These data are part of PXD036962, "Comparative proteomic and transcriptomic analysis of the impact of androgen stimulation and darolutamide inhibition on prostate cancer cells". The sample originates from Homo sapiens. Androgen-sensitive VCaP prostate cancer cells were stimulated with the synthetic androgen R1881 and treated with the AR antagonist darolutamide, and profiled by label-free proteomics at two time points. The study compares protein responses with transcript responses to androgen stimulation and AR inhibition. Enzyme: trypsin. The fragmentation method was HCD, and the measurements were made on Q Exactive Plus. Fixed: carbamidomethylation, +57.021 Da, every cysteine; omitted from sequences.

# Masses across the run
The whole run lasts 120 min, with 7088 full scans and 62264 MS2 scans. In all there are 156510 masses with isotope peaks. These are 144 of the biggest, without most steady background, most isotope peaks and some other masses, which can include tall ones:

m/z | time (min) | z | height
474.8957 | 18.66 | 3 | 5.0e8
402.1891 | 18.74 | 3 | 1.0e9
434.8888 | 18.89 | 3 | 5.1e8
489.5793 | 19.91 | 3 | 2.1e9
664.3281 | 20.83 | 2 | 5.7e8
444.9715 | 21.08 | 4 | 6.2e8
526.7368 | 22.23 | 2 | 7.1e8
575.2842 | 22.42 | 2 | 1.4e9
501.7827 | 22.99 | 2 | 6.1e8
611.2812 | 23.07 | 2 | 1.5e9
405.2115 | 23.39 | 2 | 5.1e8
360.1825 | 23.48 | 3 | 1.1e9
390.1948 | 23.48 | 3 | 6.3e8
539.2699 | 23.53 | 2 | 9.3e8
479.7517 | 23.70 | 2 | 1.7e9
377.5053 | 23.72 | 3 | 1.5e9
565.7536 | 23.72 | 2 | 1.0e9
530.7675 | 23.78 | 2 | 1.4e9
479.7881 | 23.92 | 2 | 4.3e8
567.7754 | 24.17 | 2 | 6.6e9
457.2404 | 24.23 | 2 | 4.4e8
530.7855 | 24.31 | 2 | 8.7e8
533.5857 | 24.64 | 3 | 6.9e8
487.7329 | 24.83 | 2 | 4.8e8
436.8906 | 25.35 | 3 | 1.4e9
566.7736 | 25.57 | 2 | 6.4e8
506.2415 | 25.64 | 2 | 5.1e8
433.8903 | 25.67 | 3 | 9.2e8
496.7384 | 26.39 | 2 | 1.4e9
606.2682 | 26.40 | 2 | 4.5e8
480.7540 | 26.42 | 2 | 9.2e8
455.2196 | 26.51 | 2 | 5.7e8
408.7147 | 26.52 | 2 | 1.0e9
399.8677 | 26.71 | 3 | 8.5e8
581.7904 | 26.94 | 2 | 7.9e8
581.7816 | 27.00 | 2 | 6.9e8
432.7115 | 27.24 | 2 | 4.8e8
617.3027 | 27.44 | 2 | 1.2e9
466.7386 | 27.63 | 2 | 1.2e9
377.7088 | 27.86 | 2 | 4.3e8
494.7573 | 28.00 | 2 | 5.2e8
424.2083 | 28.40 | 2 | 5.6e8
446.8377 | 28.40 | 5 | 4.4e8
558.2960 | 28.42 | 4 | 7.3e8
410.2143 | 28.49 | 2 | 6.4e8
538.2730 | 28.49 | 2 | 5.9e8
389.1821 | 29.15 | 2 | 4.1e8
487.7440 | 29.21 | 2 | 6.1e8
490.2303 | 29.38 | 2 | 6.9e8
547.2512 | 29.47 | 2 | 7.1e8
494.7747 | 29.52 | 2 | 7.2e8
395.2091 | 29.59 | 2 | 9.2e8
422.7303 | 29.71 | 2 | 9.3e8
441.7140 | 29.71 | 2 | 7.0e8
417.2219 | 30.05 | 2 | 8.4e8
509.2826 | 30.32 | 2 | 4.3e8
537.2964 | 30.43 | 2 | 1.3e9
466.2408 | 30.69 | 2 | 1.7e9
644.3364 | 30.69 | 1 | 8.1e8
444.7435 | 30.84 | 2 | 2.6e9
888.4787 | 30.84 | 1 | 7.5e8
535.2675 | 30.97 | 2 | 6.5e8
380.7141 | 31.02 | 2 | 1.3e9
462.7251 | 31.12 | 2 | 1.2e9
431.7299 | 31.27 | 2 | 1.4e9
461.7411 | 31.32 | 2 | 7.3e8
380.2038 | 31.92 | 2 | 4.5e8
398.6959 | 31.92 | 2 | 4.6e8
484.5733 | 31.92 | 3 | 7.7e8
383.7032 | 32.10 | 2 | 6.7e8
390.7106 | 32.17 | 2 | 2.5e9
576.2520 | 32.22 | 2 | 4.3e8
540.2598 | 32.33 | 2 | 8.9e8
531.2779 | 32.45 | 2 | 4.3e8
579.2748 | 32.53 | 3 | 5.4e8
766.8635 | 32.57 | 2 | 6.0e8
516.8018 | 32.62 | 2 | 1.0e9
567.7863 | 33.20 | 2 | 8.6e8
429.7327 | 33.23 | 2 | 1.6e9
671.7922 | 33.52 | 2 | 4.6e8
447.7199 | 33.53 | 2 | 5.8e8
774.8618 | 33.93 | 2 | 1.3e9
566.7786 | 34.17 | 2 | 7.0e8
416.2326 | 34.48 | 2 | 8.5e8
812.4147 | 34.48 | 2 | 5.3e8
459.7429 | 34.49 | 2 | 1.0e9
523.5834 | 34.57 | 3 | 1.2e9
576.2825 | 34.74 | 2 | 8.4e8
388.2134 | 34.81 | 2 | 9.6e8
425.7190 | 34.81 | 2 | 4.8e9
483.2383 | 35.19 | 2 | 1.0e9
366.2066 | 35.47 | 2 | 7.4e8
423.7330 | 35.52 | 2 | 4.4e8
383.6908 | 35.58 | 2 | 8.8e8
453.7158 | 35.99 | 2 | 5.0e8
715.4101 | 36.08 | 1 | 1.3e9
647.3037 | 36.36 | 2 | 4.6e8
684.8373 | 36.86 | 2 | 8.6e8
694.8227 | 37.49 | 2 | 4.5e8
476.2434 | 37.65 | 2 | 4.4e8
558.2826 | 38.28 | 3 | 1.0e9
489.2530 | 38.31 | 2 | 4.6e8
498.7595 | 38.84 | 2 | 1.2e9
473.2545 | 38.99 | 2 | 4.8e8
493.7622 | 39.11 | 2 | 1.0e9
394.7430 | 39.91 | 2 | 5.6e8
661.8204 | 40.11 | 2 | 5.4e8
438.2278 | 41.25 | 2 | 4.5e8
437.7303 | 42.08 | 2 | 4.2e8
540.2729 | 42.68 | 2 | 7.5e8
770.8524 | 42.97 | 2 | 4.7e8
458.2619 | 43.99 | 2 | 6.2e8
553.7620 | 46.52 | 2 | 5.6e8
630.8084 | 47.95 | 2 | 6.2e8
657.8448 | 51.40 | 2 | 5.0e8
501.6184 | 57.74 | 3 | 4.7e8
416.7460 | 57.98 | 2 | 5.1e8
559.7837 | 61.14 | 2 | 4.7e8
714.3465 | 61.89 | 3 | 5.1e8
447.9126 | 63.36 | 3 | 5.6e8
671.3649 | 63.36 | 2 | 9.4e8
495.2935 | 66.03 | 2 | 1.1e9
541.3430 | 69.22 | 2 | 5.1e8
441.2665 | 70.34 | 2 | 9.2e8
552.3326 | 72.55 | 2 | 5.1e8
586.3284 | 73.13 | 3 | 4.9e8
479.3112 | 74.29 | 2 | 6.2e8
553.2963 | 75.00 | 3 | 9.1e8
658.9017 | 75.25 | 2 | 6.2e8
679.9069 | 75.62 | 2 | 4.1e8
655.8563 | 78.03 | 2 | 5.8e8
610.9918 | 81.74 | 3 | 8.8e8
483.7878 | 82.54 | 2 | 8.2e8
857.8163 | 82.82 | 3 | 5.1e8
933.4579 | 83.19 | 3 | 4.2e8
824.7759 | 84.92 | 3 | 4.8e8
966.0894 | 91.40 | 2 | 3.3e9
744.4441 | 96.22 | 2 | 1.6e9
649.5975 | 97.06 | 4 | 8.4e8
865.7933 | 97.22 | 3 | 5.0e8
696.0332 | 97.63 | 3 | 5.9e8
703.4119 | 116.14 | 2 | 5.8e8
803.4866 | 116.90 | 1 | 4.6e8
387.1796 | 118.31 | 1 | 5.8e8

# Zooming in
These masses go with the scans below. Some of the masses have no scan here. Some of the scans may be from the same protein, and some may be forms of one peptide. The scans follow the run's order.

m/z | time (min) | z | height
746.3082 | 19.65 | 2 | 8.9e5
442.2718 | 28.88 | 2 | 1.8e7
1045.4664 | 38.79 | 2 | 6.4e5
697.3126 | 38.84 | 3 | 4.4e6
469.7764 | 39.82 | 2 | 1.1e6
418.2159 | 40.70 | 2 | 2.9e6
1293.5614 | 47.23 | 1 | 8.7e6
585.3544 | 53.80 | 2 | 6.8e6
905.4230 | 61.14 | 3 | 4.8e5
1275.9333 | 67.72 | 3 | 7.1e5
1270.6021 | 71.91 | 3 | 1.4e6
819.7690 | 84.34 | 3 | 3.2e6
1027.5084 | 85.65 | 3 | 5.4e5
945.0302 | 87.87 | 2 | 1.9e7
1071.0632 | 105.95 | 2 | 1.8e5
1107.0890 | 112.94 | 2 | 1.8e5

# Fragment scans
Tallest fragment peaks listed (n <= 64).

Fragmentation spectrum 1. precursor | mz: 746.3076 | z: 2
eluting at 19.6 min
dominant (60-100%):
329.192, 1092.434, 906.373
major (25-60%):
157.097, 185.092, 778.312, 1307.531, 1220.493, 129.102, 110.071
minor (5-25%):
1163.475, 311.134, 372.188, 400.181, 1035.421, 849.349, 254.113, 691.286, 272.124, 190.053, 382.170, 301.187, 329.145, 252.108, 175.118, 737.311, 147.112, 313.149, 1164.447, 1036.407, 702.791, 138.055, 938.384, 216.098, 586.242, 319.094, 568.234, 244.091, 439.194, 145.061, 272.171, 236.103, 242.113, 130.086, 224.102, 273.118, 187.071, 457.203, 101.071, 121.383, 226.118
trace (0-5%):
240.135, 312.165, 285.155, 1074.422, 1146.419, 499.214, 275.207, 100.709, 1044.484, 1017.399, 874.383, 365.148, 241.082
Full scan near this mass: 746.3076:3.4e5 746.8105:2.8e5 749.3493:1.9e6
Marked peaks:
mz,ion
175.118,y1
272.171,y2
329.192,y3
691.286,y6
778.312,y7
849.349,y8
906.373,y9
1035.421,y10
1092.434,y11
1163.475,y12
1220.493,y13
1307.531,y14
702.791,y15^2+
185.092,b2
272.124,b3
329.145,b4
400.181,b5
457.203,b6
586.242,b7
312.165,y3-17
1017.399,y10-18
1074.422,y11-18
254.113,b3-18
311.134,b4-18
382.170,b5-18
439.194,b6-18
568.234,b7-18
157.097,a2
372.188,a5
145.061,int(SG)
187.071,int(GE)
216.098,int(SGA)
224.102,int(PSG-18)
242.113,int(PSG)
244.091,int(GEG)
273.118,int(SGAG)
313.149,int(PSGA)
499.214,int(PSGAGE)
Candidate peptides:
- SPSGAGEGASCSDGPR	very high
From: G protein-regulated inducer of neurite outgrowth 1 (GPRIN1, Q7Z2K8)

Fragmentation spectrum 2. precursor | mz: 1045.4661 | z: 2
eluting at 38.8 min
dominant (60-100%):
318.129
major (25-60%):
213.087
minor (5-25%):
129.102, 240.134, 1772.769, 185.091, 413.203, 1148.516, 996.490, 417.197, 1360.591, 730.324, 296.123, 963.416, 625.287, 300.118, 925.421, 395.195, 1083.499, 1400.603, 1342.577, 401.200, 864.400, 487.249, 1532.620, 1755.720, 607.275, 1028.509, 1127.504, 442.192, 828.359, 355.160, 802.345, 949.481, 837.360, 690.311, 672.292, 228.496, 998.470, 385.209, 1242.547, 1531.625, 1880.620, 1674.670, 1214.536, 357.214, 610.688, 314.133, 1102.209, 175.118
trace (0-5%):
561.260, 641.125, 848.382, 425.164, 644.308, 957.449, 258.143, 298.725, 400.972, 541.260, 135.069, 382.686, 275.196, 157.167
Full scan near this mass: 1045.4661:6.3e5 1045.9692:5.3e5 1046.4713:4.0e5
Marked peaks:
mz,ion
318.129,y3
417.197,y4
730.324,y7
1127.504,y11
1242.547,y12
1400.603,y14
1531.625,y15
258.143,b2
690.311,b6
848.382,b8
963.416,b9
1148.516,b11
1360.591,b13
837.360,b16^2+
1772.769,b17
300.118,y3-18
240.134,b2-18
355.160,b3-18
442.192,b4-18
541.260,b5-18
672.292,b6-18
1342.577,b13-18
828.359,b16-18^2+
185.091,int(PD-28)
213.087,int(PD)
296.123,int(PDT-18)
314.133,int(PDT)
413.203,int(PDTV)
425.164,int(PDPD)
1532.620,y15 iso1
Candidate peptides:
- EKDSVMSAN[+0.9840]GKPDPDTVPDS	high
From: Large ribosomal subunit protein uL10m (MRPL10, Q7Z7H8)

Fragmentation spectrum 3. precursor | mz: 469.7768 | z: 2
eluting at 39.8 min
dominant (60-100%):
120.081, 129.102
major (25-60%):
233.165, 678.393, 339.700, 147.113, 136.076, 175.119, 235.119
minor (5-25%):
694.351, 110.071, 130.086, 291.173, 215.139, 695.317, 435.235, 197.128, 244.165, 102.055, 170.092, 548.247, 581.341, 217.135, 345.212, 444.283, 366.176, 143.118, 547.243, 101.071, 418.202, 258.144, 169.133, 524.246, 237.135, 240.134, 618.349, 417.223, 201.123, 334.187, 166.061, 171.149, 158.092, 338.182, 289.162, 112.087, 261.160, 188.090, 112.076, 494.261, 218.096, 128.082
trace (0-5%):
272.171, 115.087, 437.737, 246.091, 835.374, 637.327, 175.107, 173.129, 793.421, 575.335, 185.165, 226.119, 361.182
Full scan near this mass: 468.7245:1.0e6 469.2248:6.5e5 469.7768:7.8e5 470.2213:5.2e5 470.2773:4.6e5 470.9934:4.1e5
Marked peaks:
mz,ion
147.113,y1
244.165,y2
345.212,y3
444.283,y4
581.341,y5
291.173,y5^2+
678.393,y6
339.700,y6^2+
261.160,b2
129.102,y1-18
130.086,y1-17
233.165,a2
334.187,int(PHV)
338.182,int(HVT)
435.235,int(PHVT)
110.071,Imm-H
120.081,Imm-F
Candidate peptides:
- LFPHVTPK	high
From: Ceramide transfer protein (CERT1, Q9Y5P4)

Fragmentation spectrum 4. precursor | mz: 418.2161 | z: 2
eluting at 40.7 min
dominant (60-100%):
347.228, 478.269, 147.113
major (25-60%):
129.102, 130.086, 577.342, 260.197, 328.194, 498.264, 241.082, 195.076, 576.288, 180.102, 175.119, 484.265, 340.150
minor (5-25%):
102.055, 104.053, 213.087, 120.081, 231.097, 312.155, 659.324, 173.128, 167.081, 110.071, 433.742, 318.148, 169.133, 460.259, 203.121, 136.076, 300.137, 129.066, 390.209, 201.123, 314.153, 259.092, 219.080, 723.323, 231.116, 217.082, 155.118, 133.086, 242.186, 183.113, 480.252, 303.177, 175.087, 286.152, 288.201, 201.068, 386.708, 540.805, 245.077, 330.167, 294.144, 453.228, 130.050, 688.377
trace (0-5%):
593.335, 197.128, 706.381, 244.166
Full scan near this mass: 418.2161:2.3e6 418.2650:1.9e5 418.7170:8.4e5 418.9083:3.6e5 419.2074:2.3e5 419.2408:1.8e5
Marked peaks:
mz,ion
147.113,y1
260.197,y2
347.228,y3
478.269,y4
577.342,y5
706.381,y6
259.092,b2
129.102,y1-18
130.086,y1-17
242.186,y2-18
460.259,y4-18
241.082,b2-18
340.150,b3-18
102.055,a1
231.097,a2
330.167,a3
173.128,int(SL-28)
183.113,int(SL-18)
201.068,int(MS-18)
201.123,int(SL)
203.121,int(VM-28)
219.080,int(MS)
231.116,int(VM)
300.137,int(VMS-18)
318.148,int(VMS)
104.053,Imm-M
Candidate peptides:
- EEVMSLK	very high
From: Protein FAM76B (FAM76B, Q5HYJ3)

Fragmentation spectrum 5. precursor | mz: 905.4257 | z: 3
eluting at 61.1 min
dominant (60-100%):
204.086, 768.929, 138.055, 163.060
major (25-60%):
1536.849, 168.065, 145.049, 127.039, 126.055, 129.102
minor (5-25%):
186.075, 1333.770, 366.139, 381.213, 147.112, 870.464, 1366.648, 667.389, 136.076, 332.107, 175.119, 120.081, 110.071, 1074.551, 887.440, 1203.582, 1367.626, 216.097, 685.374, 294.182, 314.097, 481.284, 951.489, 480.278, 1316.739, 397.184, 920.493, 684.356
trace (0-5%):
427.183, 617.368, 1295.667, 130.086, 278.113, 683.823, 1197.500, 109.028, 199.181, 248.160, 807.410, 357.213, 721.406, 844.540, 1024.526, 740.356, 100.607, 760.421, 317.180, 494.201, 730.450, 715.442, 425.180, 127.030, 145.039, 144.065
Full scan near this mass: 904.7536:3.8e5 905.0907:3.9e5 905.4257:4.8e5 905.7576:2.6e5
Marked peaks:
mz,ion
147.112,y1
248.160,y2
357.213,b3
617.368,b5
730.450,b6
129.102,y1-18
130.086,y1-17
480.278,y8-18^2+
138.055,HexNAc fragment oxonium
144.065,HexNAc fragment oxonium
168.065,HexNAc-2H2O oxonium
186.075,HexNAc-H2O oxonium
204.086,HexNAc oxonium
366.139,HexHexNAc oxonium
667.389,Y0^2+
768.929,Y1^2+
870.464,Y2^2+
951.489,Y3^2+
1333.770,Y0
1536.849,Y1
120.081,Imm-F
Candidate peptides:
- KLDFIILN[+1378.4757]ETK via the M+2 peak	high
From: Dipeptidyl peptidase 4 (DPP4, P27487)

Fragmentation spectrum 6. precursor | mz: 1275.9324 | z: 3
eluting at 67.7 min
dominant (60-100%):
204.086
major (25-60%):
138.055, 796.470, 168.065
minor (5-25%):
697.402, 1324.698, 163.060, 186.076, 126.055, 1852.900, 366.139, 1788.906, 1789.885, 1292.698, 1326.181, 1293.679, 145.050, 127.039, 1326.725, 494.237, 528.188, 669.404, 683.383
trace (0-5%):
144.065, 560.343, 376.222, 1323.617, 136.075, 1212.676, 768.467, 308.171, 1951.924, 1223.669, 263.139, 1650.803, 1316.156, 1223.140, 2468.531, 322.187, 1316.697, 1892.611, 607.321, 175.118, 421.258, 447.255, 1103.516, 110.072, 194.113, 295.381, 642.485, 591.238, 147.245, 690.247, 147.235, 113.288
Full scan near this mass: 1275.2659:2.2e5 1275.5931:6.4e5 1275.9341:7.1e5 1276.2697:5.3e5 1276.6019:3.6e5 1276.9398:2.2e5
Marked peaks:
mz,ion
175.118,y1
494.237,y4
607.321,y5
263.139,b2
376.222,b3
560.343,b5
697.402,b6
796.470,b7
1212.676,b11
1103.516,y10-17
669.404,a6
138.055,HexNAc fragment oxonium
144.065,HexNAc fragment oxonium
168.065,HexNAc-2H2O oxonium
186.076,HexNAc-H2O oxonium
204.086,HexNAc oxonium
366.139,HexHexNAc oxonium
528.188,Hex2HexNAc oxonium
1223.140,Y0^2+
1324.698,Y1^2+
308.171,int(AHV)
322.187,int(IAH)
421.258,int(IAHV)
110.072,Imm-H
136.075,Imm-Y
Candidate peptides:
- VYIIAHVPVGYLPSSQN[+1378.4757]ITAM[+15.9949]R via the M+2 peak	high
From: Cyclic GMP-AMP phosphodiesterase SMPDL3A (SMPDL3A, Q92484)

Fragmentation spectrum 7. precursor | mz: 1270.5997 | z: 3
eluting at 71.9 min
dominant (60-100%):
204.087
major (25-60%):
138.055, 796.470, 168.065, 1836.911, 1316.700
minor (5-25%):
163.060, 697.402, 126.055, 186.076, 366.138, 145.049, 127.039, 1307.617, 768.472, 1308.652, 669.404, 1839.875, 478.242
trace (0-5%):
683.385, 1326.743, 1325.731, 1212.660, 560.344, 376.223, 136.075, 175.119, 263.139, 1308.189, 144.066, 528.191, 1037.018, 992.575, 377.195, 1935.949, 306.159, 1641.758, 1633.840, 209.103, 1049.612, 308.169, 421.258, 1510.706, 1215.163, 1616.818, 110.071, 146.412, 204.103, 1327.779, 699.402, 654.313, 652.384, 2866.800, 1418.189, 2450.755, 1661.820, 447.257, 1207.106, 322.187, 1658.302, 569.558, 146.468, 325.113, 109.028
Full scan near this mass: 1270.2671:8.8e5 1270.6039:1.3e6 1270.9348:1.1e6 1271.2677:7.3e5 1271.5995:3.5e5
Marked peaks:
mz,ion
175.119,y1
306.159,y2
377.195,y3
478.242,y4
1633.840,y15
263.139,b2
376.223,b3
560.344,b5
697.402,b6
796.470,b7
1049.612,b10
1212.660,b11
1616.818,y15-17
669.404,a6
768.472,a7
138.055,HexNAc fragment oxonium
144.066,HexNAc fragment oxonium
168.065,HexNAc-2H2O oxonium
186.076,HexNAc-H2O oxonium
204.087,HexNAc oxonium
366.138,HexHexNAc oxonium
528.191,Hex2HexNAc oxonium
1215.163,Y0^2+
1316.700,Y1^2+
209.103,int(AH)
308.169,int(AHV)
322.187,int(IAH)
421.258,int(IAHV)
110.071,Imm-H
136.075,Imm-Y
Candidate peptides:
- VYIIAHVPVGYLPSSQN[+1378.4757]ITAMR via the M+2 peak	high
From: Cyclic GMP-AMP phosphodiesterase SMPDL3A (SMPDL3A, Q92484)

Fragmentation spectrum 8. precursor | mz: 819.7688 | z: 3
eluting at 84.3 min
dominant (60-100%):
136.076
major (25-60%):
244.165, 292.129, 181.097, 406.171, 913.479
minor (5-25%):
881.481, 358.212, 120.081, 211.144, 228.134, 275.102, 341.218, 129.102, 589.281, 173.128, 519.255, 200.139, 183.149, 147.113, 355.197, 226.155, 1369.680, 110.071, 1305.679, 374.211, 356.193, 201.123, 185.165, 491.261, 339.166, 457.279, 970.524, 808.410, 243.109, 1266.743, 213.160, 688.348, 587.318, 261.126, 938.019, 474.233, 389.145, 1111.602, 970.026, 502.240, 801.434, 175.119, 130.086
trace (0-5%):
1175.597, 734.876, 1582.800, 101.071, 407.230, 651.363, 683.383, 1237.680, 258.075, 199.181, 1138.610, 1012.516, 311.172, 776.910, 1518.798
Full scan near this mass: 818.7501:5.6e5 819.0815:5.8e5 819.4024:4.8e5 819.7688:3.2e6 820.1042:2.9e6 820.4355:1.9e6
Marked peaks:
mz,ion
147.113,y1
244.165,y2
589.281,y5
688.348,y6
801.434,y7
1175.597,y10
1369.680,y12
734.876,y13^2+
808.410,y14^2+
913.479,y16^2+
970.026,y17^2+
292.129,b2
406.171,b3
519.255,b4
129.102,y1-18
130.086,y1-17
226.155,y2-18
355.197,y3-18
1111.602,y10-64
1305.679,y12-64
881.481,y16-64^2+
938.019,y17-64^2+
1138.610,y20-18^2+
275.102,b2-17
389.145,b3-17
491.261,a4
183.149,int(LP-28)
185.165,int(LV-28)
200.139,int(NL-28)
211.144,int(LP)
213.160,int(LV)
228.134,int(NL)
243.109,int(QN)
261.126,int(M[+15.9949]L)
341.218,int(NLL)
356.193,int(QNL)
358.212,int(PLF)
374.211,int(M[+15.9949]LL)
457.279,int(PLFV)
651.363,int(PLFVGH)
101.071,Imm-Q
110.071,Imm-H
120.081,Imm-F
136.076,Imm-Y
970.524,y17^2+ iso1
Candidate peptides:
- YQNLLPLFVGHNM[+15.9949]LLVSEEPK	very high
From: Large ribosomal subunit protein uL10m (MRPL10, Q7Z7H8)

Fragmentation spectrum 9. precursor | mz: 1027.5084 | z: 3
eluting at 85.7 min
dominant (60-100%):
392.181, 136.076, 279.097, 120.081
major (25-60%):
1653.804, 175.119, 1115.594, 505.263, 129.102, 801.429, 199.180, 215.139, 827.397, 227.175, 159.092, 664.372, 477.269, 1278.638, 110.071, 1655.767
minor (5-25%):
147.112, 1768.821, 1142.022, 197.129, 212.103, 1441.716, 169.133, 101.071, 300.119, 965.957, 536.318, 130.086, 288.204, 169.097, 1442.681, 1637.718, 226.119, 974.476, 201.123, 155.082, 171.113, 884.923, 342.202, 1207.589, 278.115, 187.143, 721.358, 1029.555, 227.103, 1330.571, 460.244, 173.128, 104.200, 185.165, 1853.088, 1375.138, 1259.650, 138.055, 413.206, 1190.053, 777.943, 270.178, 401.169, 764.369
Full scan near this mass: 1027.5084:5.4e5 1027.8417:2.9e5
Marked peaks:
mz,ion
175.119,y1
288.204,y2
536.318,y4
664.372,y5
801.429,y6
1115.594,y9
1278.638,y10
1441.716,y11
721.358,y11^2+
1653.804,y13
827.397,y13^2+
965.957,y15^2+
279.097,b2
392.181,b3
505.263,b4
477.269,a4
187.143,int(LT-28)
197.129,int(LT-18)
199.180,int(LI-28)
212.103,int(NP)
215.139,int(LT)
227.175,int(LI)
278.115,int(YN)
342.202,int(DLI)
101.071,Imm-Q
110.071,Imm-H
120.081,Imm-F
136.076,Imm-Y
Candidate peptides:
- YDLILTSETIYNPDYYSNLHQTFLR via the M+1 peak	high
- YDLILTSETIYN[+0.9840]PDYYSNLHQTFLR	very low
Either deamidation, or the instrument picked a heavier isotope.
From: Histidine protein methyltransferase 1 homolog (METTL18, O95568)

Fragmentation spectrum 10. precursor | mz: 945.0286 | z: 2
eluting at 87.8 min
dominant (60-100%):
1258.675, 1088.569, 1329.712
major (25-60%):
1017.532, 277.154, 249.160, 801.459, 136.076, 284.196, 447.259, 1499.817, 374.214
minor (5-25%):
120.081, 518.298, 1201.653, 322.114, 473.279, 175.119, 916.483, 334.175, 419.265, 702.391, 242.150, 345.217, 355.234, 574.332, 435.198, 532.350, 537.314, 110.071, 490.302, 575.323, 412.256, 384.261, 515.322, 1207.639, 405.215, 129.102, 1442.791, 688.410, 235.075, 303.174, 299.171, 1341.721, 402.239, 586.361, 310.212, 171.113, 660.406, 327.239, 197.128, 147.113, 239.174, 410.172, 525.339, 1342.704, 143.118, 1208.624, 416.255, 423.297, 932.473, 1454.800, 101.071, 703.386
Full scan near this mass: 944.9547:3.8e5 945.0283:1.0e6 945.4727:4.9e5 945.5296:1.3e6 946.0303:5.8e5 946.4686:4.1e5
Marked peaks:
mz,ion
175.119,y1
303.174,y2
374.214,y3
473.279,y4
574.332,y5
702.391,y6
801.459,y7
916.483,y8
1017.532,y9
1088.569,y10
1201.653,y11
1258.675,y12
1329.712,y13
1442.791,y14
1499.817,y15
277.154,b2
447.259,b4
688.410,b7
249.160,a2
419.265,a4
660.406,a7
143.118,int(IG-28)
171.113,int(IG)
242.150,int(GLA)
284.196,int(IGL)
299.171,int(VAQ)
334.175,int(YIG)
355.234,int(IGLA)
101.071,Imm-Q
136.076,Imm-Y
Candidate peptides:
- LYIGLAGLATDVQTVAQR	very high
From: Proteasome subunit beta type-3 (PSMB3, P49720)

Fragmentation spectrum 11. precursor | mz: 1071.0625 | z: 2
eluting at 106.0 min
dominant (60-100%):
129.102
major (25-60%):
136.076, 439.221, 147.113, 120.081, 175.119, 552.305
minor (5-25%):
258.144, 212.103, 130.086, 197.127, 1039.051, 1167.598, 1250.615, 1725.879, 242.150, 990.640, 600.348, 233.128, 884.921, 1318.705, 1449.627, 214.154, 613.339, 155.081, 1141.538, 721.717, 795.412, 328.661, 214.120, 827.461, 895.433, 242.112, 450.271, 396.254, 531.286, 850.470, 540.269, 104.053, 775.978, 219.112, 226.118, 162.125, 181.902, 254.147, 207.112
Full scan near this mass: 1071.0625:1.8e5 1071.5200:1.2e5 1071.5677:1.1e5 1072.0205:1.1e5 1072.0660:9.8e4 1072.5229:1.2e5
Marked peaks:
mz,ion
147.113,y1
439.221,y3
552.305,y4
850.470,y7
1167.598,y10
450.271,b4
613.339,b5
827.461,b7
795.412,b14^2+
129.102,y1-18
130.086,y1-17
258.144,y2-18
207.112,b2-18
197.127,a2
104.053,Imm-M
136.076,Imm-Y
Candidate peptides:
- [-17.0265]-QIKPYTLM[+15.9949]SMVANLLYEK	high
- [-17.0265]-QIKPYTLMSM[+15.9949]VANLLYEK	very low
The fragments leave the site open.
From: Proteasome subunit beta type-3 (PSMB3, P49720)

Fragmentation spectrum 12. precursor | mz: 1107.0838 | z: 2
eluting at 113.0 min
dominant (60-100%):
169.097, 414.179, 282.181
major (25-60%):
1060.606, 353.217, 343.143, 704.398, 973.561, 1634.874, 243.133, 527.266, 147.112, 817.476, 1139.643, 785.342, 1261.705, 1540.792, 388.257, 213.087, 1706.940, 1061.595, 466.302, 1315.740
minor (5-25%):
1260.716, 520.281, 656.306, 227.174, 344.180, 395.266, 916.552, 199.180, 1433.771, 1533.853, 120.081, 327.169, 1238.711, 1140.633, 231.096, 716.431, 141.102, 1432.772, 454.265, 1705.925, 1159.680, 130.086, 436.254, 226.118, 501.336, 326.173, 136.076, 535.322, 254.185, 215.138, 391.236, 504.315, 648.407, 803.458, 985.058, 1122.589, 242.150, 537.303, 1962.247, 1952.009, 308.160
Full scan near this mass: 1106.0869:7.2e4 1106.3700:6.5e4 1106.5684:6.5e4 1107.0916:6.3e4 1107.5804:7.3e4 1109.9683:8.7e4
Marked peaks:
mz,ion
147.112,y1
535.322,y4
648.407,y5
1139.643,y9
1238.711,y10
231.096,b2
344.180,b3
130.086,y1-17
213.087,b2-18
326.173,b3-18
120.081,Imm-F
136.076,Imm-Y
Candidate peptides:
- ETLELSGNMVQSYILQFLK	high
From: HEAT repeat-containing protein 6 (HEATR6, Q6AI08)

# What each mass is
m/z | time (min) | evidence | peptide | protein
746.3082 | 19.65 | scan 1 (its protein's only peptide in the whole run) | SPSGAGEGASCSDGPR | GPRIN1 (rests on one peptide)
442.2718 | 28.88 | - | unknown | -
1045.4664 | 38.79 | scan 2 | EKDSVMSAN[+0.9840]GKPDPDTVPDS | MRPL10
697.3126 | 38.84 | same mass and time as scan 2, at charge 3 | EKDSVMSAN[+0.9840]GKPDPDTVPDS | MRPL10
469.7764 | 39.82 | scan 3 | LFPHVTPK | CERT1
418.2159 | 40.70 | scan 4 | EEVMSLK | FAM76B
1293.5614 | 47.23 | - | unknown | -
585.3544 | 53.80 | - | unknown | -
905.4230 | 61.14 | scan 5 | KLDFIILN[+1378.4757]ETK via the M+2 peak | DPP4
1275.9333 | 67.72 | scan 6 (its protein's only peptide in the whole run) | VYIIAHVPVGYLPSSQN[+1378.4757]ITAM[+15.9949]R via the M+2 peak | SMPDL3A (rests on one peptide)
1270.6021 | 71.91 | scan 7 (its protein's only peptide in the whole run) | VYIIAHVPVGYLPSSQN[+1378.4757]ITAMR via the M+2 peak | SMPDL3A (rests on one peptide)
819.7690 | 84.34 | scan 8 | YQNLLPLFVGHNM[+15.9949]LLVSEEPK | MRPL10
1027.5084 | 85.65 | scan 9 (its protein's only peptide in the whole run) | YDLILTSETIYNPDYYSNLHQTFLR via the M+1 peak | METTL18 (rests on one peptide)
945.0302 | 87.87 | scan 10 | LYIGLAGLATDVQTVAQR | PSMB3
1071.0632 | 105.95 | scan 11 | [-17.0265]-QIKPYTLM[+15.9949]SMVANLLYEK (site uncertain) | PSMB3
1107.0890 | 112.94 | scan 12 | ETLELSGNMVQSYILQFLK | HEATR6

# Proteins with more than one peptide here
- Scans 2 and 8: 2 peptides of Large ribosomal subunit protein uL10m (MRPL10, Q7Z7H8). These scans cover residues 140-160 and 242-261 of its 261 residues.
- Scans 10 and 11: 2 peptides of Proteasome subunit beta type-3 (PSMB3, P49720). These scans cover residues 49-66 and 81-98 of its 205 residues.